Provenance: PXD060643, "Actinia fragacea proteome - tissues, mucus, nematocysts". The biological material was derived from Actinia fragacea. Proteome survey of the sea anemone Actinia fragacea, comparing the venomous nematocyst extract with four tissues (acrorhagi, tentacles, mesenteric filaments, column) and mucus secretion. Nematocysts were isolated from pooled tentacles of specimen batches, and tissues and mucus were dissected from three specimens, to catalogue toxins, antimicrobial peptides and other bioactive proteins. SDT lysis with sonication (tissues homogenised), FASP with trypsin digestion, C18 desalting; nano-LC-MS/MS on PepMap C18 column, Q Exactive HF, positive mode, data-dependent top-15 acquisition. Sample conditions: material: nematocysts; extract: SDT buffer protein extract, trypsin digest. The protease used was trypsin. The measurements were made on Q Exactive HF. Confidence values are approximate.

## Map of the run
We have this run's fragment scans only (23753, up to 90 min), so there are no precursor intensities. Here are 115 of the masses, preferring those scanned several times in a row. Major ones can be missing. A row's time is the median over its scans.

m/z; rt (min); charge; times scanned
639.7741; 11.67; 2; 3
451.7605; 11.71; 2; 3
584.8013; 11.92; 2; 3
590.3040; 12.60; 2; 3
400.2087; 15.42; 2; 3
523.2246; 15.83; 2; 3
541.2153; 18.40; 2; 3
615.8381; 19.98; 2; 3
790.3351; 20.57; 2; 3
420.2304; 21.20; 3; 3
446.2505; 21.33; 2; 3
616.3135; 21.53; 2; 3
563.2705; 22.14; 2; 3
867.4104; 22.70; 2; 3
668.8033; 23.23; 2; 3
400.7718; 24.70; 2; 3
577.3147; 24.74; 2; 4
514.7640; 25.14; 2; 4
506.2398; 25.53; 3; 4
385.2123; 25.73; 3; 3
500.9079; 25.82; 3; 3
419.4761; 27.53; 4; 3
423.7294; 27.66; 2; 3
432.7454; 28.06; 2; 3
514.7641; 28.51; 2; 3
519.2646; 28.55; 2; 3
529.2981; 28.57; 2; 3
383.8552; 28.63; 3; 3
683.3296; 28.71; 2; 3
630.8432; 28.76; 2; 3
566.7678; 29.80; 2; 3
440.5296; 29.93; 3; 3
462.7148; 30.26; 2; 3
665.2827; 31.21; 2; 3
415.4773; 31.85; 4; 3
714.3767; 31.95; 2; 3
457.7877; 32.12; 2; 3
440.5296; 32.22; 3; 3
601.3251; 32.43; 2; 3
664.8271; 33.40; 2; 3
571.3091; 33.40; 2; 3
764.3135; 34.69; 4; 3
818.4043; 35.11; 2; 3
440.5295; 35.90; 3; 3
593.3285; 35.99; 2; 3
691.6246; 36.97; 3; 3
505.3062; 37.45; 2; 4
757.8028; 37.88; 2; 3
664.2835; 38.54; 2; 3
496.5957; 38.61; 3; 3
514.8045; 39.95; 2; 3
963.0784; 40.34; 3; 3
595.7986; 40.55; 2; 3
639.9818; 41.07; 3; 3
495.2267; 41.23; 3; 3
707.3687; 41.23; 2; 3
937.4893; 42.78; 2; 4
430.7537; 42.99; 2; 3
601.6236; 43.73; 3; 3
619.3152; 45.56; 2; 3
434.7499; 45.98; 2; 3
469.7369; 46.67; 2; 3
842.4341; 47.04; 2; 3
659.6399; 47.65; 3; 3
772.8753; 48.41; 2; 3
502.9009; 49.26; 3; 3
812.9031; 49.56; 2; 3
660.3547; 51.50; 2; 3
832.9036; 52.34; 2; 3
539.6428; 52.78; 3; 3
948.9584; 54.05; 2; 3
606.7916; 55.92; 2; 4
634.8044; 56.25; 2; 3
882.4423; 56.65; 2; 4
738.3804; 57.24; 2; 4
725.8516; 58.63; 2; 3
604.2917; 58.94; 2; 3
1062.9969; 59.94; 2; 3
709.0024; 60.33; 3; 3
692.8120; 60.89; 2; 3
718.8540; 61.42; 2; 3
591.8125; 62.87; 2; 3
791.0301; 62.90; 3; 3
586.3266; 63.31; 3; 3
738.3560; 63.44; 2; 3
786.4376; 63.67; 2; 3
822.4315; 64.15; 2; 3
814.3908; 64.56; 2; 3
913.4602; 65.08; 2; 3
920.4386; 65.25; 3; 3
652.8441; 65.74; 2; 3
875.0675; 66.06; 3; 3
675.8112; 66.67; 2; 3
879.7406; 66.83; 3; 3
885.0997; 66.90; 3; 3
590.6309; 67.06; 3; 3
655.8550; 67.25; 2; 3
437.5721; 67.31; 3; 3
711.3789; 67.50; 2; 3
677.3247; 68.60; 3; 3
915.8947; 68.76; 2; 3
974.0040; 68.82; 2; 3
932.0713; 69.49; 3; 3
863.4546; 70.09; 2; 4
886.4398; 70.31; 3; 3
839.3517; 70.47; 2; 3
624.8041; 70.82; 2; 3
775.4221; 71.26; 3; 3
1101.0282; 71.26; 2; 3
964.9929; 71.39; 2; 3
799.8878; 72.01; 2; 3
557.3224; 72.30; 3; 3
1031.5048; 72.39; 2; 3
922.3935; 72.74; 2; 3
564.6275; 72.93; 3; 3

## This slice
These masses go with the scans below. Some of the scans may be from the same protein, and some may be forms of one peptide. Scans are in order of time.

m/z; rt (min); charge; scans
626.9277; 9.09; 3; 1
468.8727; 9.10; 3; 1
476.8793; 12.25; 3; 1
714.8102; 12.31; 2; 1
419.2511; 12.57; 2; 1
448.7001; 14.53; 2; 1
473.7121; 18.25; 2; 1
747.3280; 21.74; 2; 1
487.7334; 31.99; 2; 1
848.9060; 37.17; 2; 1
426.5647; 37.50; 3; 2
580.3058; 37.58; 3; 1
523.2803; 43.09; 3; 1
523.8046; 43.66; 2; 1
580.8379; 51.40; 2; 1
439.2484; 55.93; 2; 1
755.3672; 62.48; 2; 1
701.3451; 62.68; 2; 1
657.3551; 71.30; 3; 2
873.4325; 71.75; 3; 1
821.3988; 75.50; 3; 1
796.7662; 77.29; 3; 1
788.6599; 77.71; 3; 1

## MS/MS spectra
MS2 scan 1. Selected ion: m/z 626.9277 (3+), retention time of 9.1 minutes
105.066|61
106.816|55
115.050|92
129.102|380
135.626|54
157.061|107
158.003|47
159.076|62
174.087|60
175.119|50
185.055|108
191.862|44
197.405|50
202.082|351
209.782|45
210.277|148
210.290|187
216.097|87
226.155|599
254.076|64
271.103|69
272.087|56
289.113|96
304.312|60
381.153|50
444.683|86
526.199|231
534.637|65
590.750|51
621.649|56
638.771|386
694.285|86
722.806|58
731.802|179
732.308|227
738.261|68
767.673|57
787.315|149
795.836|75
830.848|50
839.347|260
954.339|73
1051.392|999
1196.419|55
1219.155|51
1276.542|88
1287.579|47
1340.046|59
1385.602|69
Labelled peaks: none made
Call: none found

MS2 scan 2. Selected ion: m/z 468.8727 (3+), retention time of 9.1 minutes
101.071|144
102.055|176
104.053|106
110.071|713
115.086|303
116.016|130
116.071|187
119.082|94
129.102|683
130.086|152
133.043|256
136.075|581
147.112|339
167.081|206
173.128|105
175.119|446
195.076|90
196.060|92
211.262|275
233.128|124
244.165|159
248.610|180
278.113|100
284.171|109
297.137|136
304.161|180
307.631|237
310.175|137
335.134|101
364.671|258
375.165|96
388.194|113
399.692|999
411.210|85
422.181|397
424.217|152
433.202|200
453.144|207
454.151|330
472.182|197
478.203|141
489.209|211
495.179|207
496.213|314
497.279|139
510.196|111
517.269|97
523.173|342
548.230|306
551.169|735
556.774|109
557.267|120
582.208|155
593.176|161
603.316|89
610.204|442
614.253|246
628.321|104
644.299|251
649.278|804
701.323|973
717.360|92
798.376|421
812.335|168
Labelled peaks: 175.12: y_1, 304.16: y_2, 433.20: y_3, 548.23: y_4, 649.28: y_5, 812.34: y_6, 496.21: b_4, 248.61: b_4^2+, 297.14: b_5^2+, 478.20: b_4-H2O, 102.06: imm. E, 110.07: imm. H, 136.08: imm. Y
Call: HKDDPYTDEER
Assignment confidence: 99%
Protein: coproporphyrinogen oxidase (LOC116291989, A0A6P8HGW6, Actinia tenebrosa)

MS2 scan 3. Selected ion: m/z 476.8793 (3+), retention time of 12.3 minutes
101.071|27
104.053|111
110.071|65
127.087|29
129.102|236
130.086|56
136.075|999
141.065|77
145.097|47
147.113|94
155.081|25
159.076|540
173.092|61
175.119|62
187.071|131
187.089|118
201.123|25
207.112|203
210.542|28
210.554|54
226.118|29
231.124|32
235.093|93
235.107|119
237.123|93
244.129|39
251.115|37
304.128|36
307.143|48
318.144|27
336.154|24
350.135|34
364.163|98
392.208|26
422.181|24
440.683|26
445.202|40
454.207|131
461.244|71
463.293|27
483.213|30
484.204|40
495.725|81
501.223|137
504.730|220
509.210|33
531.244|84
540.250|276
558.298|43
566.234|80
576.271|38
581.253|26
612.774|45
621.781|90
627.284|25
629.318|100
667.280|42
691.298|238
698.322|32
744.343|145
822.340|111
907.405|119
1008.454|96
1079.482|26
Labelled peaks: 147.11: y_1, 307.14: y_2, 364.16: y_3, 501.22: y_4, 251.12: y_4^2+, 629.32: y_5, 744.34: y_6, 907.41: y_7, 454.21: y_7^2+, 1008.45: y_8, 504.73: y_8^2+, 1079.48: y_9, 540.25: y_9^2+, 621.78: y_10^2+, 187.07: b_2, 350.14: b_3, 129.10: y_1-H2O, 130.09: y_1-NH3, 483.21: y_4-H2O, 445.20: y_7-H2O^2+, 495.73: y_8-H2O^2+, 531.24: y_9-H2O^2+, 612.77: y_10-H2O^2+, 159.08: a_2, 145.10: internal AT-CO, 155.08: internal AT-H2O, 173.09: internal AT, 207.11: internal AY-CO, 235.11: internal AY, 244.13: internal DK, 318.14: internal YAT-H2O, 336.15: internal YAT, 110.07: imm. H, 136.08: imm. Y
Call: DAYATYDKHGC(cam)K
Assignment confidence: 99%
Protein: von Willebrand factor A domain-containing protein 7-like (LOC116305892, A0A6P8IX66, Actinia tenebrosa)

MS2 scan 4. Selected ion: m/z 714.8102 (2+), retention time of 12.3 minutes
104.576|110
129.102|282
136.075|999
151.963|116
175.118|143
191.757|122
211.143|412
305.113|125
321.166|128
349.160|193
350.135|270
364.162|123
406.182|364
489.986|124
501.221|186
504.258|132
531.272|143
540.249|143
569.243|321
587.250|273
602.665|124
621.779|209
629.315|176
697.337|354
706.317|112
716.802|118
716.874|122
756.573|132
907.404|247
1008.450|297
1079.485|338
Same neutral mass as scan 3, at another charge and at about the same time. The peaks in common include scan 3's y_3, y_4, y_5, y_7, y_8, y_9, y_9^2+ and y_10^2+.
Labelled peaks: 364.16: y_3, 501.22: y_4, 629.32: y_5, 907.40: y_7, 1008.45: y_8, 1079.49: y_9, 540.25: y_9^2+, 621.78: y_10^2+, 350.14: b_3, 129.10: y_1-H2O, 136.08: imm. Y
Call: DAYATYDKHGC(cam)K
Assignment confidence: 90%
Protein: von Willebrand factor A domain-containing protein 7-like (LOC116305892, A0A6P8IX66, Actinia tenebrosa)

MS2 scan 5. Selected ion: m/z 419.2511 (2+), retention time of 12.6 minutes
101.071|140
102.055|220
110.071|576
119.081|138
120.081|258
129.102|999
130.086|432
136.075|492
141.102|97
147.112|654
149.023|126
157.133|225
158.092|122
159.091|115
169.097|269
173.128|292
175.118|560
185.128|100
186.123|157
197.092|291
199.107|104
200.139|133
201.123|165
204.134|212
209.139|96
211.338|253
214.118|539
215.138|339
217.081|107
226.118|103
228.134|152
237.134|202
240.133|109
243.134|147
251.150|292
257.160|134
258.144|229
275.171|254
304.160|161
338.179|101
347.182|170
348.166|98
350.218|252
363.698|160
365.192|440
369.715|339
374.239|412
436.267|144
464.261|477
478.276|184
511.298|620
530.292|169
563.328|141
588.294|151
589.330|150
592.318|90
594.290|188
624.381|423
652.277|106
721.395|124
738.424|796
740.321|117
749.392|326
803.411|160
Labelled peaks: 147.11: y_1, 275.17: y_2, 374.24: y_3, 511.30: y_4, 624.38: y_5, 738.42: y_6, 369.72: y_6^2+, 214.12: b_2, 464.26: b_4, 563.33: b_5, 129.10: y_1-H2O, 130.09: y_1-NH3, 257.16: y_2-H2O, 258.14: y_2-NH3, 721.40: y_6-NH3, 197.09: b_2-NH3, 186.12: a_2, 436.27: a_4, 350.22: internal LHV, 365.19: internal NLH, 478.28: internal LHVQ, 101.07: imm. Q, 110.07: imm. H
Call: VNLHVQK
Assignment confidence: 99%
Protein: Uncharacterized protein LOC116308546 (LOC116308546, A0A6P8JEN2, Actinia tenebrosa)

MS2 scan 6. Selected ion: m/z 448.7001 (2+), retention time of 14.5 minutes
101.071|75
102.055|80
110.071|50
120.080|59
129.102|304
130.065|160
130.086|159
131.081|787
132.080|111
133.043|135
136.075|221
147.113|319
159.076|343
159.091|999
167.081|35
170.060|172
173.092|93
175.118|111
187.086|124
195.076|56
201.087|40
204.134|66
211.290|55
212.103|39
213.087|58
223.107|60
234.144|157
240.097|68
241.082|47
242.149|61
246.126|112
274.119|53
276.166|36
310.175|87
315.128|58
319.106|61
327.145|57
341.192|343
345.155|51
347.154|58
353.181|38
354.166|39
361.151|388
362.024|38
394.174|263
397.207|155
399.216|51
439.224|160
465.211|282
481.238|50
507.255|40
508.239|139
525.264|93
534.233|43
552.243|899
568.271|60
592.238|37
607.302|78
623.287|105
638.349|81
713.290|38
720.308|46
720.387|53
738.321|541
Labelled peaks: 147.11: y_1, 234.14: y_2, 394.17: y_3, 465.21: y_4, 552.24: y_5, 738.32: y_6, 159.08: b_2, 345.16: b_3, 129.10: y_1-H2O, 130.09: y_1-NH3, 534.23: y_5-H2O, 720.31: y_6-H2O, 361.15: y_6-NH3^2+, 327.15: b_3-H2O, 131.08: a_2, 274.12: internal WS, 319.11: internal SAC(cam), 133.04: imm. C(cam), 159.09: imm. W
Call: SAWSAC(cam)SK
Assignment confidence: 99%
Protein: von Willebrand factor A domain-containing protein 7-like (LOC116305892, A0A6P8IX66, Actinia tenebrosa)

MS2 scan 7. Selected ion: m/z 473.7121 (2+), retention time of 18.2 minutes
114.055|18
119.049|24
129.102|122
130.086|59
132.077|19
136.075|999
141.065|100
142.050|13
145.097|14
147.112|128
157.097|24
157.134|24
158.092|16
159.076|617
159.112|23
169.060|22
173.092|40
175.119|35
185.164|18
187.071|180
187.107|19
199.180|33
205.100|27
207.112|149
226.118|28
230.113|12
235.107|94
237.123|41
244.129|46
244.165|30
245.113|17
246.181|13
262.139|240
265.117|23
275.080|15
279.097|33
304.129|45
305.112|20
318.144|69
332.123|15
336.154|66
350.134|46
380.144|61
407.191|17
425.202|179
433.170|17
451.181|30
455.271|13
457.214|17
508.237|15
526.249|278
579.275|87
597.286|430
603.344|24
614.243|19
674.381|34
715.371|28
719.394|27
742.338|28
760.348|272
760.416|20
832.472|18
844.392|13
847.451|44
Compared with scan 4, the neutral mass is about 482.20 Da lighter. The peaks in common include scan 4's b_3. Shifted by that mass: that scan's y_7 to 425.20 (y_3 here), y_8 to 526.25 (y_4 here), y_9 to 597.29 (y_5 here).
Labelled peaks: 147.11: y_1, 262.14: y_2, 425.20: y_3, 526.25: y_4, 597.29: y_5, 760.35: y_6, 187.07: b_2, 350.13: b_3, 129.10: y_1-H2O, 130.09: y_1-NH3, 244.13: y_2-H2O, 245.11: y_2-NH3, 407.19: y_3-H2O, 508.24: y_4-H2O, 579.28: y_5-H2O, 742.34: y_6-H2O, 169.06: b_2-H2O, 332.12: b_3-H2O, 159.08: a_2, 145.10: internal AT-CO, 173.09: internal AT, 207.11: internal AY-CO, 235.11: internal AY, 237.12: internal TY-CO, 265.12: internal TY, 279.10: internal YD, 318.14: internal YAT-H2O, 336.15: internal YAT, 380.14: internal TYD, 451.18: internal ATYD, 136.08: imm. Y
Call: DAYATYDK
Assignment confidence: 99%
Protein: von Willebrand factor A domain-containing protein 7-like (LOC116305892, A0A6P8IX66, Actinia tenebrosa)

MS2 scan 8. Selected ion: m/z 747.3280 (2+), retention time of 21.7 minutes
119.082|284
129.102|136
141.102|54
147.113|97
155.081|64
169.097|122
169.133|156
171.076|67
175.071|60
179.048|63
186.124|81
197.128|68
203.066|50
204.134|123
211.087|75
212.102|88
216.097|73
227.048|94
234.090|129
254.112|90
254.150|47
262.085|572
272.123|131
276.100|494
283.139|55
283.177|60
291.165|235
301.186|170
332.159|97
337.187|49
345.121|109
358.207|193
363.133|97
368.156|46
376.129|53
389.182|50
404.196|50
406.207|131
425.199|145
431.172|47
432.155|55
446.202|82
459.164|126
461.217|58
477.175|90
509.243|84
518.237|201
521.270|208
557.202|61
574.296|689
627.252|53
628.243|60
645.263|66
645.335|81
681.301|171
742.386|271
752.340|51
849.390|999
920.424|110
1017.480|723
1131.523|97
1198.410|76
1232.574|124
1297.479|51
Labelled peaks: 179.05: y_1, 276.10: y_2, 404.20: y_3, 461.22: y_4, 518.24: y_5, 920.42: y_9, 1017.48: y_10, 509.24: y_10^2+, 1131.52: y_11, 1232.57: y_12, 262.09: b_2, 363.13: b_3, 477.18: b_4, 345.12: b_3-H2O, 459.16: b_4-H2O, 557.20: b_5-NH3, 234.09: a_2, 283.18: internal GKP, 376.13: internal C(cam)TN, 406.21: internal NPPP
Call: TC(cam)TNPPPAHGGKPC(cam)
Assignment confidence: 90%
Protein: von Willebrand factor A domain-containing protein 7-like (LOC116305892, A0A6P8IX66, Actinia tenebrosa)

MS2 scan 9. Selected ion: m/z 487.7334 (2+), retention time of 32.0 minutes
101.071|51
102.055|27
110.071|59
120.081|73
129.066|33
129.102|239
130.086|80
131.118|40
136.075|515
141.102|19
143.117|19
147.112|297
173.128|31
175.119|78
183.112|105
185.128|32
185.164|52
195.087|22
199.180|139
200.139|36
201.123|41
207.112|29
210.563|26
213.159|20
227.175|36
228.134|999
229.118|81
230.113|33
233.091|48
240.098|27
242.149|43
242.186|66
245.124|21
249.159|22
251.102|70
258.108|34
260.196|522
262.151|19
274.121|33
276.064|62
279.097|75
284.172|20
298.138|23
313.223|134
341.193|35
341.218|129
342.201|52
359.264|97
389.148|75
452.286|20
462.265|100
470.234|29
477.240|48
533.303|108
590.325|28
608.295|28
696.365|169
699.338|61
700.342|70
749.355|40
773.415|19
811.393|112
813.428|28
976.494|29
Labelled peaks: 175.12: y_1, 262.15: y_2, 462.27: y_4, 533.30: y_5, 696.37: y_6, 811.39: y_7, 279.10: b_2, 245.12: y_2-NH3, 251.10: a_2, 136.08: imm. Y
Call: YDYASLSR
Assignment confidence: 99%
Protein: von Willebrand factor A domain-containing protein 7-like (LOC116305892, A0A6P8IX66, Actinia tenebrosa)

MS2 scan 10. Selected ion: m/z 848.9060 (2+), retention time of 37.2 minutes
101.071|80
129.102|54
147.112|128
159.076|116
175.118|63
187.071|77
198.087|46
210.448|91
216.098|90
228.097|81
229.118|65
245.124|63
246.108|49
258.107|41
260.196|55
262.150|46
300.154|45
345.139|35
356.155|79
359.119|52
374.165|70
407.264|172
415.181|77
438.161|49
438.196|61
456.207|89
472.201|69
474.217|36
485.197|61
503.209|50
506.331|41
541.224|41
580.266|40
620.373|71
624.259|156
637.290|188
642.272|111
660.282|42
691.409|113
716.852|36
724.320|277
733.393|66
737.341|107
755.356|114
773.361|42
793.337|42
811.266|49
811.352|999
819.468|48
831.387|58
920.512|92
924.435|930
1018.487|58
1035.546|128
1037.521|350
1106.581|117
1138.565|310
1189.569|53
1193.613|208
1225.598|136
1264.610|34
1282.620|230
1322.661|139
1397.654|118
Labelled peaks: 175.12: y_1, 262.15: y_2, 580.27: y_6, 637.29: y_7, 724.32: y_8, 811.35: y_9, 924.44: y_10, 1037.52: y_11, 1138.57: y_12, 1225.60: y_13, 1282.62: y_14, 1397.65: y_15, 187.07: b_2, 300.15: b_3, 415.18: b_4, 472.20: b_5, 660.28: b_7, 773.36: b_8, 245.12: y_2-NH3, 793.34: y_9-H2O, 1264.61: y_14-H2O, 541.22: b_6-H2O, 642.27: b_7-H2O, 755.36: b_8-H2O, 159.08: a_2, 228.10: internal GST-H2O, 229.12: internal DL, 246.11: internal GST
Call: ADLDGSTIISSGGSSSSR
Assignment confidence: 99%
Protein: von Willebrand factor A domain-containing protein 7-like (LOC116305892, A0A6P8IX66, Actinia tenebrosa)

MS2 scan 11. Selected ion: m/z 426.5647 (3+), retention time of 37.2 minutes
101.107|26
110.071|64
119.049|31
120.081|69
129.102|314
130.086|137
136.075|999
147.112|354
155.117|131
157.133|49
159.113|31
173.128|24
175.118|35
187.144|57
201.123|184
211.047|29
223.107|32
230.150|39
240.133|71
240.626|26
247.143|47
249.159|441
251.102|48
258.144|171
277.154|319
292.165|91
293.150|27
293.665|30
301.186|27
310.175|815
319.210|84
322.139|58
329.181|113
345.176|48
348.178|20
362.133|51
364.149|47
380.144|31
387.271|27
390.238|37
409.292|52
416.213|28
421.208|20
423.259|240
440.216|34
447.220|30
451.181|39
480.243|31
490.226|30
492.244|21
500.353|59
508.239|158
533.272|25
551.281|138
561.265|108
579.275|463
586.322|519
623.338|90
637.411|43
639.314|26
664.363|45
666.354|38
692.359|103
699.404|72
Labelled peaks: 147.11: y_1, 310.18: y_2, 423.26: y_3, 586.32: y_4, 293.67: y_4^2+, 699.40: y_5, 258.14: b_2, 345.18: b_3, 508.24: b_4, 579.28: b_5, 692.36: b_6, 129.10: y_1-H2O, 130.09: y_1-NH3, 292.17: y_2-H2O, 293.15: y_2-NH3, 240.13: b_2-H2O, 490.23: b_4-H2O, 561.27: b_5-H2O, 101.11: a_1, 230.15: a_2, 480.24: a_4, 551.28: a_5, 664.36: a_6, 223.11: internal SY-CO, 249.16: internal IY-CO, 251.10: internal SY, 277.15: internal IY, 322.14: internal SYA, 362.13: internal ESY-H2O, 380.14: internal ESY, 390.24: internal IYI, 440.22: internal YIY, 451.18: internal ESYA, 136.08: imm. Y
Call: KESYAIYIYK
Assignment confidence: 99%
Protein: Histone H4 (LOC116289407, A0A6P8H706, Actinia tenebrosa)

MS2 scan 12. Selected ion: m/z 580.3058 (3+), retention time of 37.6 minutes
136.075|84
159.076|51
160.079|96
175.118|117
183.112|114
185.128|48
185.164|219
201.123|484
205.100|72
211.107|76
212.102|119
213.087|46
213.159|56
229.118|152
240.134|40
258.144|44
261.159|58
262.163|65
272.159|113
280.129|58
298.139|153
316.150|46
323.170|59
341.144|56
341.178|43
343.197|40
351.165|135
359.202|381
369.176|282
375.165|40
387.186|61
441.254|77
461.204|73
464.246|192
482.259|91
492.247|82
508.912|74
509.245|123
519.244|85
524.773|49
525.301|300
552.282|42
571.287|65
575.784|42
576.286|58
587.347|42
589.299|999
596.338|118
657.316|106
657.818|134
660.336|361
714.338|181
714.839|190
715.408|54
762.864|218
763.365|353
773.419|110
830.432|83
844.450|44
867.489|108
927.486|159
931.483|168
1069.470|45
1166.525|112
Labelled peaks: none made
Call: none found

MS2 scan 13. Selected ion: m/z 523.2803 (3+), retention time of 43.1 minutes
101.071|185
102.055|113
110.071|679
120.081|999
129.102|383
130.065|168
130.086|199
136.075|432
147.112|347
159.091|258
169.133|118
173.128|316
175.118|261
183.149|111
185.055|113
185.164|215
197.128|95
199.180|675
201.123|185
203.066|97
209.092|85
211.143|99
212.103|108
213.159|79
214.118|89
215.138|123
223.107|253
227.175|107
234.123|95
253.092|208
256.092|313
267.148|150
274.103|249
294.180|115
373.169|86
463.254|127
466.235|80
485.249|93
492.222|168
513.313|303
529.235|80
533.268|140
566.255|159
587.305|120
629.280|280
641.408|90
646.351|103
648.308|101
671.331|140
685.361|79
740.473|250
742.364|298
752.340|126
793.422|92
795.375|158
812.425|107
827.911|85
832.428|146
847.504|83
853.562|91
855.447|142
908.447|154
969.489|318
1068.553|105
Labelled peaks: 147.11: y_1, 492.22: y_4, 629.28: y_5, 742.36: y_6, 855.45: y_7, 969.49: y_8, 485.25: y_8^2+, 1068.55: y_9, 671.33: y_12^2+, 227.18: b_2, 129.10: y_1-H2O, 130.09: y_1-NH3, 201.12: y_2-NH3, 199.18: a_2, 256.09: internal DSA-H2O, 274.10: internal DSA, 373.17: internal DSAV, 110.07: imm. H
Call: IIDSAVNILHNC(cam)AK
Assignment confidence: 99%
Protein: Uncharacterized protein LOC116308282 isoform X1 (LOC116308282, A0A6P8J9W9, Actinia tenebrosa)
Likely also present: VIQPDDGFDDHIVKPIQR (4+, m/z 523.78): 175.12: y_1, 213.16: b_2, 513.31: y_4, 641.41: y_5, 740.47: y_6, 853.56: y_7

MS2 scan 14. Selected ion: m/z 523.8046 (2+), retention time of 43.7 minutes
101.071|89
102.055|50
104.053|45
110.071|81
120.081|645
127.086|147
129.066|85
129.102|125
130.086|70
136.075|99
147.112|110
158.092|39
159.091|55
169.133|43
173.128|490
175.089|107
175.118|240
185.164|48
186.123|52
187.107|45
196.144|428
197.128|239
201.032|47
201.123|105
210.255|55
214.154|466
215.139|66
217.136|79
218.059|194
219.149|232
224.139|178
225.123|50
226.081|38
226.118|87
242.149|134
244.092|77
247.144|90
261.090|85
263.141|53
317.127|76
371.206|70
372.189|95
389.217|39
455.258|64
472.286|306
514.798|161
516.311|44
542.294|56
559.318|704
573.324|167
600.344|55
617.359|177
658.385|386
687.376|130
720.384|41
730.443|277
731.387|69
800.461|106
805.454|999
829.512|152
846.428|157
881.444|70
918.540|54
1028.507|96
Labelled peaks: 175.12: y_1, 472.29: y_4, 559.32: y_5, 658.39: y_6, 805.45: y_7, 918.54: y_8, 242.15: b_2, 389.22: b_3, 158.09: y_1-NH3, 455.26: y_4-NH3, 542.29: y_5-NH3, 224.14: b_2-H2O, 225.12: b_2-NH3, 371.21: b_3-H2O, 372.19: b_3-NH3, 101.07: a_1, 214.15: a_2, 514.80: prec-H2O^2+, 173.13: internal SI-CO, 187.11: internal VS, 201.12: internal SI, 219.15: internal FV-CO, 247.14: internal FV, 120.08: imm. F
Call: QIFVSPSIR
Assignment confidence: 99%
Protein: Uncharacterized protein LOC116308282 isoform X1 (LOC116308282, A0A6P8J9W9, Actinia tenebrosa)

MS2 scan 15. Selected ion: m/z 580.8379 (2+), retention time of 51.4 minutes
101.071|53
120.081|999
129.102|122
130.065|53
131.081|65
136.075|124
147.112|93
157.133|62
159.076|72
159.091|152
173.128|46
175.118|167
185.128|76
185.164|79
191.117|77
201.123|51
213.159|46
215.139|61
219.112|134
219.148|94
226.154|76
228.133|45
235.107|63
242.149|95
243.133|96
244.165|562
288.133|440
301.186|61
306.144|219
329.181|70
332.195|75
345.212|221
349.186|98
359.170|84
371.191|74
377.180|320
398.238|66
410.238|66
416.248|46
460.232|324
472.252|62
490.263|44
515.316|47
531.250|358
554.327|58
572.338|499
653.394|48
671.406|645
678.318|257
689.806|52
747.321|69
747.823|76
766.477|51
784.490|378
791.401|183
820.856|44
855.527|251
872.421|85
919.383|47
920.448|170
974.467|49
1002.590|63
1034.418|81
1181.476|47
Labelled peaks: 147.11: y_1, 244.17: y_2, 345.21: y_3, 416.25: y_4, 515.32: y_5, 572.34: y_6, 671.41: y_7, 784.49: y_8, 855.53: y_9, 1002.59: y_10, 159.08: b_2, 306.14: b_3, 377.18: b_4, 490.26: b_5, 129.10: y_1-H2O, 226.15: y_2-H2O, 398.24: y_4-H2O, 554.33: y_6-H2O, 653.39: y_7-H2O, 766.48: y_8-H2O, 288.13: b_3-H2O, 359.17: b_4-H2O, 472.25: b_5-H2O, 131.08: a_2, 349.19: a_4, 157.13: internal AI-CO, 185.13: internal AI, 185.16: internal IV-CO, 191.12: internal FA-CO, 213.16: internal IV, 219.11: internal FA, 228.13: internal GVA, 329.18: internal GVAT, 332.20: internal FAI, 120.08: imm. F
Call: GTFAIVGVATPK
Assignment confidence: 99%
Protein: Uncharacterized protein LOC116308282 isoform X1 (LOC116308282, A0A6P8J9W9, Actinia tenebrosa)

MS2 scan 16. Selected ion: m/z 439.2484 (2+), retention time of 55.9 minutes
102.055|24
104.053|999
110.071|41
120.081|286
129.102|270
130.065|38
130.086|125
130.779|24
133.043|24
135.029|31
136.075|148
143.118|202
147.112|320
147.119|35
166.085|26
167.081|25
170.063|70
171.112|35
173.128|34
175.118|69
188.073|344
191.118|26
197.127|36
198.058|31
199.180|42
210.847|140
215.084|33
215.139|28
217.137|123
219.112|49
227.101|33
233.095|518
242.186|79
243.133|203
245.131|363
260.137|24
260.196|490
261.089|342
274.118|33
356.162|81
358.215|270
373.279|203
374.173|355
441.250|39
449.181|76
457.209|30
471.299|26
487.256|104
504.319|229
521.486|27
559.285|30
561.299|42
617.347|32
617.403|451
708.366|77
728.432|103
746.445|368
Labelled peaks: 147.11: y_1, 260.20: y_2, 373.28: y_3, 504.32: y_4, 617.40: y_5, 746.45: y_6, 261.09: b_2, 374.17: b_3, 129.10: y_1-H2O, 130.09: y_1-NH3, 242.19: y_2-H2O, 728.43: y_6-H2O, 356.16: b_3-H2O, 233.10: a_2, 215.14: internal EL-CO, 217.14: internal LM-CO, 243.13: internal EL, 245.13: internal LM, 358.22: internal LMI, 471.30: internal LMIL, 487.26: internal ELMI, 102.06: imm. E, 104.05: imm. M
Call: MELMILK
Assignment confidence: 99%
Protein: coproporphyrinogen oxidase (LOC116291989, A0A6P8HGW6, Actinia tenebrosa)

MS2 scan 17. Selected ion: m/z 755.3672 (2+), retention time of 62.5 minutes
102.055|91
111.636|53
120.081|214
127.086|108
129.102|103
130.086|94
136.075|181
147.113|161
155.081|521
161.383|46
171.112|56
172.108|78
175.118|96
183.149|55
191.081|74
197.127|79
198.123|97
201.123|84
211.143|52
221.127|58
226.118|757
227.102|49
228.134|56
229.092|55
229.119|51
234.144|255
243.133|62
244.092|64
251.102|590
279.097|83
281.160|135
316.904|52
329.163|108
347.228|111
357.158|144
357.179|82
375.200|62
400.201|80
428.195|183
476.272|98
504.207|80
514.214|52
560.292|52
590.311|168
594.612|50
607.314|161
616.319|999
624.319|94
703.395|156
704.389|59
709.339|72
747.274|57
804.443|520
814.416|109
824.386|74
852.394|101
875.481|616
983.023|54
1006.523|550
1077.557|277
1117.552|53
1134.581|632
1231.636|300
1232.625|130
Labelled peaks: 147.11: y_1, 234.14: y_2, 347.23: y_3, 476.27: y_4, 590.31: y_5, 703.40: y_6, 804.44: y_7, 875.48: y_8, 1006.52: y_9, 1077.56: y_10, 1134.58: y_11, 1231.64: y_12, 616.32: y_12^2+, 279.10: b_2, 504.21: b_5, 129.10: y_1-H2O, 130.09: y_1-NH3, 1117.55: y_11-NH3, 607.31: y_12-H2O^2+, 251.10: a_2, 127.09: internal PG-CO, 155.08: internal PG, 201.12: internal LS, 226.12: internal PGA, 228.13: internal LN, 243.13: internal EL, 244.09: internal NE, 357.16: internal PGAM, 357.18: internal LNE, 428.20: internal PGAMA, 102.06: imm. E, 136.08: imm. Y
Call: DYPGAMATLNELSK
Assignment confidence: 99%
Protein: Uncharacterized protein LOC116308282 isoform X1 (LOC116308282, A0A6P8J9W9, Actinia tenebrosa)

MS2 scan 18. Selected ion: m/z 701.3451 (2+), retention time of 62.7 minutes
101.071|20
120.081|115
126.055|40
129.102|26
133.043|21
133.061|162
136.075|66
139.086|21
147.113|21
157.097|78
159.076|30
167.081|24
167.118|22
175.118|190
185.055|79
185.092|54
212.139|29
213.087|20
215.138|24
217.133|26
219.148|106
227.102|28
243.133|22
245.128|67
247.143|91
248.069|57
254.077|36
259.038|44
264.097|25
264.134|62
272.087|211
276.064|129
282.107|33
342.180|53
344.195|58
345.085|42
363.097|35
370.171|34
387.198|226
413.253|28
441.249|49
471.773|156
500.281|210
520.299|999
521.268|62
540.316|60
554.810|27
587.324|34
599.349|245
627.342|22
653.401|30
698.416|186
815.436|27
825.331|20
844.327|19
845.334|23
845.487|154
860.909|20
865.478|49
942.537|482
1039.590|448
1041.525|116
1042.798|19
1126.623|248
Labelled peaks: 175.12: y_1, 387.20: y_3, 500.28: y_4, 599.35: y_5, 698.42: y_6, 845.49: y_7, 942.54: y_8, 471.77: y_8^2+, 1039.59: y_9, 520.30: y_9^2+, 1126.62: y_10, 276.06: b_2, 363.10: b_3, 370.17: y_3-NH3, 554.81: y_10-H2O^2+, 345.09: b_3-H2O, 248.07: a_2, 157.10: internal SP-CO, 167.08: internal SP-H2O, 185.09: internal SP, 213.09: internal PD, 217.13: internal PF-CO, 219.15: internal FV-CO, 245.13: internal PF, 247.14: internal FV, 342.18: internal PPF, 344.20: internal PFV, 441.25: internal PPFV, 540.32: internal PPFVV, 653.40: internal PPFVVL, 120.08: imm. F, 133.04: imm. C(cam)
Call: DC(cam)SPPFVVLPDR
Assignment confidence: 99%
Protein: Uncharacterized protein LOC116308282 isoform X1 (LOC116308282, A0A6P8J9W9, Actinia tenebrosa)

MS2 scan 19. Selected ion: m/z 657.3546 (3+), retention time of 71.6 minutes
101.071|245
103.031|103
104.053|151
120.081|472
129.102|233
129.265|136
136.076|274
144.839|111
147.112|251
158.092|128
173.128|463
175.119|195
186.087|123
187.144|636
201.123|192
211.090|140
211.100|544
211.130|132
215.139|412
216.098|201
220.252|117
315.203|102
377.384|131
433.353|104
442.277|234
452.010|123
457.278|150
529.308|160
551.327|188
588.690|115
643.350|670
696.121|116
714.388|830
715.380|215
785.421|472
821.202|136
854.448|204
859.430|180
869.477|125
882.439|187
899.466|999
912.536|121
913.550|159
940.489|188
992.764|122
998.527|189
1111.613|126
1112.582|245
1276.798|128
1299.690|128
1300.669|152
Labelled peaks: 175.12: y_1, 442.28: y_4, 529.31: y_5, 643.35: y_6, 714.39: y_7, 785.42: y_8, 899.47: y_9, 998.53: y_10, 1111.61: y_11, 1299.69: y_13, 215.14: b_2, 859.43: b_8, 158.09: y_1-NH3, 882.44: y_9-NH3, 187.14: a_2, 173.13: internal IS-CO, 186.09: internal QG, 201.12: internal IS, 216.10: internal SQ, 101.07: imm. Q, 104.05: imm. M
Call: TISQIQGMLVNAANSPGLR
Assignment confidence: 99%
Protein: Uncharacterized protein LOC116308282 isoform X1 (LOC116308282, A0A6P8J9W9, Actinia tenebrosa)

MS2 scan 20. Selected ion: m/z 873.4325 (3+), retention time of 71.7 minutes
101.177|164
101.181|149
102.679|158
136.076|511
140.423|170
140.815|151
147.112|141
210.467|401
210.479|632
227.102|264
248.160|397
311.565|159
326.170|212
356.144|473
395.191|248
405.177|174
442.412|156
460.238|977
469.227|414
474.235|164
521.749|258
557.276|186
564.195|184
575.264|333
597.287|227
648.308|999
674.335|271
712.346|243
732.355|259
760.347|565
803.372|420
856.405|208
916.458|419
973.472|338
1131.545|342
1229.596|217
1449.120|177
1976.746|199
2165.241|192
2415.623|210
Labelled peaks: 147.11: y_1, 248.16: y_2, 460.24: y_4, 575.26: y_5, 674.34: y_6, 803.37: y_7, 916.46: y_8, 648.31: b_5, 973.47: b_8, 1131.55: b_10, 521.75: b_9-H2O^2+, 227.10: internal PE, 326.17: internal VPE, 474.24: internal NYVP, 136.08: imm. Y
Call: RDNYVPEVSALDTELIEVDPDTK
Assignment confidence: 90%
Protein: Small ribosomal subunit protein eS17 (LOC116303643, A0A6P8IRT2, Actinia tenebrosa)

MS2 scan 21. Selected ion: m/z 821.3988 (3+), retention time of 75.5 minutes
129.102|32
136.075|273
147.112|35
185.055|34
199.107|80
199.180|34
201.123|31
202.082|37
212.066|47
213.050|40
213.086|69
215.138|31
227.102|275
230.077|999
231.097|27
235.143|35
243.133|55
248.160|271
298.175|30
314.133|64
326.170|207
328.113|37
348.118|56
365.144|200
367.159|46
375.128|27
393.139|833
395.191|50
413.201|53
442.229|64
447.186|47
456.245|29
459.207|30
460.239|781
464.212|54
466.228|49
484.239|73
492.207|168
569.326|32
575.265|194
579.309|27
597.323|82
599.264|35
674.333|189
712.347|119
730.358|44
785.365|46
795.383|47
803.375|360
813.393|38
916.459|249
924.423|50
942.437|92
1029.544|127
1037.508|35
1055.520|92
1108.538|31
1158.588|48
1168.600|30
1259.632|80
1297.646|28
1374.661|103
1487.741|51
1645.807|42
Relative to scan 20, the neutral mass is about 156.10 Da lighter. Shared peaks include scan 20's y_1, y_2, y_4, y_5, y_6, y_7 and y_8. Moved by the same mass: scan 20's b_5 to 492.21 (b_4 here).
Labelled peaks: 147.11: y_1, 248.16: y_2, 460.24: y_4, 575.27: y_5, 674.33: y_6, 803.38: y_7, 916.46: y_8, 1029.54: y_9, 1158.59: y_10, 1259.63: y_11, 1374.66: y_12, 1487.74: y_13, 1645.81: y_15, 230.08: b_2, 393.14: b_3, 492.21: b_4, 129.10: y_1-H2O, 442.23: y_4-H2O, 785.37: y_7-H2O, 1108.54: y_20-NH3^2+, 212.07: b_2-H2O, 213.05: b_2-NH3, 375.13: b_3-H2O, 202.08: a_2, 365.14: a_3, 464.21: a_4, 199.11: internal PE-CO, 213.09: internal DP, 215.14: internal EL-CO, 227.10: internal PE, 231.10: internal TE, 243.13: internal EL, 314.13: internal PDT, 326.17: internal VPE, 328.11: internal DPD, 413.20: internal PEVS, 459.21: internal LDTE, 484.24: internal PEVSA, 597.32: internal PEVSAL, 136.08: imm. Y
Call: DNYVPEVSALDTELIEVDPDTK
Assignment confidence: 99%
Protein: Small ribosomal subunit protein eS17 (LOC116303643, A0A6P8IRT2, Actinia tenebrosa)

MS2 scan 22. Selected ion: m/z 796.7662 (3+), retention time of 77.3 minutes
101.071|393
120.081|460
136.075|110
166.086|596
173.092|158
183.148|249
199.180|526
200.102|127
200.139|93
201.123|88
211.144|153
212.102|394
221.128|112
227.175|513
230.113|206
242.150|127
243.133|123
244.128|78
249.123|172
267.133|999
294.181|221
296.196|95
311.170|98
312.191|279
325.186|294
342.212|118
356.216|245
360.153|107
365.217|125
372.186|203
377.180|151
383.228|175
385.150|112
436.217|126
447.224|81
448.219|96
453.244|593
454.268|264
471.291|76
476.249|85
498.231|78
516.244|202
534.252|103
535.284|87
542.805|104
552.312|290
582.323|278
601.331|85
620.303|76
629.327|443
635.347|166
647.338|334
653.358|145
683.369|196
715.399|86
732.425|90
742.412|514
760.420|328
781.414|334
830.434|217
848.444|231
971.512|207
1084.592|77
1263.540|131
Labelled peaks: 166.09: y_1, 267.13: y_2, 848.44: y_8, 227.18: b_2, 356.22: b_3, 647.34: b_6, 760.42: b_7, 971.51: b_9, 1084.59: b_10, 249.12: y_2-H2O, 377.18: y_3-H2O, 448.22: y_4-H2O, 620.30: y_6-H2O, 830.43: y_8-H2O, 629.33: b_6-H2O, 742.41: b_7-H2O, 199.18: a_2, 732.43: a_7, 173.09: internal TA, 183.15: internal IP-CO, 200.10: internal AQ, 201.12: internal SI, 211.14: internal IP, 212.10: internal PN, 230.11: internal TQ, 242.15: internal LQ, 243.13: internal LE, 244.13: internal TAA, 294.18: internal PIT-H2O, 312.19: internal PIT, 325.19: internal IPN, 372.19: internal TAAQ, 383.23: internal PITA, 447.22: internal LEFG, 453.24: internal PNLQ, 552.31: internal PNLQV, 582.32: internal PITAAQ, 653.36: internal PNLQVT, 101.07: imm. Q, 120.08: imm. F
Call: ILEFGSIPNLQVTQPITAAQTF
Assignment confidence: 90%
Protein: Small ribosomal subunit protein eS17 (LOC116303643, A0A6P8IRT2, Actinia tenebrosa)

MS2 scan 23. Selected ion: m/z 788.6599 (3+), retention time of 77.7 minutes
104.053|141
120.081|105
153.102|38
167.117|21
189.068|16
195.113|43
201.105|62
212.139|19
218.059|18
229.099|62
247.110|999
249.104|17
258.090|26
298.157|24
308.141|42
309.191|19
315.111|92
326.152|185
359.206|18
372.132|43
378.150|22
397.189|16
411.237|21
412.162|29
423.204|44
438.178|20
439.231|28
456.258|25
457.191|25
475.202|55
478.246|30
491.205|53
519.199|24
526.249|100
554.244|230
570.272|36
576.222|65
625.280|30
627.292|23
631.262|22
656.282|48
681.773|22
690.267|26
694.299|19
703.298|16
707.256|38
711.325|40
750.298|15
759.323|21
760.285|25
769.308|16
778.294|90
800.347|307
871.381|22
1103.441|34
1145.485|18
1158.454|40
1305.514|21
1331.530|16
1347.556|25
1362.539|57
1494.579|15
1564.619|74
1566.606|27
Labelled peaks: none made
Call: not identified

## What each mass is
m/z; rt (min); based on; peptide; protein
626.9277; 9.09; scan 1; unassigned; -
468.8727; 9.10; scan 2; HKDDPYTDEER; coproporphyrinogen oxidase (A0A6P8HGW6)
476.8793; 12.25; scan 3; DAYATYDKHGC(cam)K; von Willebrand factor A domain-containing protein 7-like (A0A6P8IX66)
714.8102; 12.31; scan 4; DAYATYDKHGC(cam)K; von Willebrand factor A domain-containing protein 7-like (A0A6P8IX66)
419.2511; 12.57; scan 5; VNLHVQK; Uncharacterized protein LOC116308546 (A0A6P8JEN2)
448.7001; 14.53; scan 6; SAWSAC(cam)SK; von Willebrand factor A domain-containing protein 7-like (A0A6P8IX66)
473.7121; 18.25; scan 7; DAYATYDK; von Willebrand factor A domain-containing protein 7-like (A0A6P8IX66)
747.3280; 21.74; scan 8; TC(cam)TNPPPAHGGKPC(cam); von Willebrand factor A domain-containing protein 7-like (A0A6P8IX66)
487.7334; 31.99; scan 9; YDYASLSR; von Willebrand factor A domain-containing protein 7-like (A0A6P8IX66)
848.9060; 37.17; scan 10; ADLDGSTIISSGGSSSSR; von Willebrand factor A domain-containing protein 7-like (A0A6P8IX66)
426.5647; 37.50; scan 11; KESYAIYIYK; Histone H4 (A0A6P8H706)
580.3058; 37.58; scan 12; unassigned; -
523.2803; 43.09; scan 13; IIDSAVNILHNC(cam)AK; Uncharacterized protein LOC116308282 isoform X1 (A0A6P8J9W9)
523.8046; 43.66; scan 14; QIFVSPSIR; Uncharacterized protein LOC116308282 isoform X1 (A0A6P8J9W9)
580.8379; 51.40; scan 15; GTFAIVGVATPK; Uncharacterized protein LOC116308282 isoform X1 (A0A6P8J9W9)
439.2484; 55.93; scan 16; MELMILK; coproporphyrinogen oxidase (A0A6P8HGW6)
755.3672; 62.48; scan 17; DYPGAMATLNELSK; Uncharacterized protein LOC116308282 isoform X1 (A0A6P8J9W9)
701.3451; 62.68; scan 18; DC(cam)SPPFVVLPDR; Uncharacterized protein LOC116308282 isoform X1 (A0A6P8J9W9)
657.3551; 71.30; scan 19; TISQIQGMLVNAANSPGLR; Uncharacterized protein LOC116308282 isoform X1 (A0A6P8J9W9)
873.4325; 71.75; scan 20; RDNYVPEVSALDTELIEVDPDTK; Small ribosomal subunit protein eS17 (A0A6P8IRT2)
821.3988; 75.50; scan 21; DNYVPEVSALDTELIEVDPDTK; Small ribosomal subunit protein eS17 (A0A6P8IRT2)
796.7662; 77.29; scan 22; ILEFGSIPNLQVTQPITAAQTF; Small ribosomal subunit protein eS17 (A0A6P8IRT2)
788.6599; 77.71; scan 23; unassigned; -

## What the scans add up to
- Scans 2 and 16: 2 peptides of coproporphyrinogen oxidase (LOC116291989, A0A6P8HGW6, Actinia tenebrosa). These scans cover residues 72-78 and 289-299 of its 371 residues.
- Scans 3, 4, 6, 7, 8, 9 and 10: 6 peptides of von Willebrand factor A domain-containing protein 7-like (LOC116305892, A0A6P8IX66, Actinia tenebrosa). These scans cover residues 82-93, 177-184, 196-209, 394-401 and 517-534 of its 835 residues.
- Scans 13, 14, 15, 17, 18 and 19: 6 peptides of Uncharacterized protein LOC116308282 isoform X1 (LOC116308282, A0A6P8J9W9, Actinia tenebrosa). These scans cover residues 50-61, 99-110, 590-603, 657-675, 748-761 and 928-936 of its 1016 residues.
- Scans 20, 21 and 22: 3 peptides of Small ribosomal subunit protein eS17 (LOC116303643, A0A6P8IRT2, Actinia tenebrosa). These scans cover residues 81-103 and 108-129 of its 134 residues.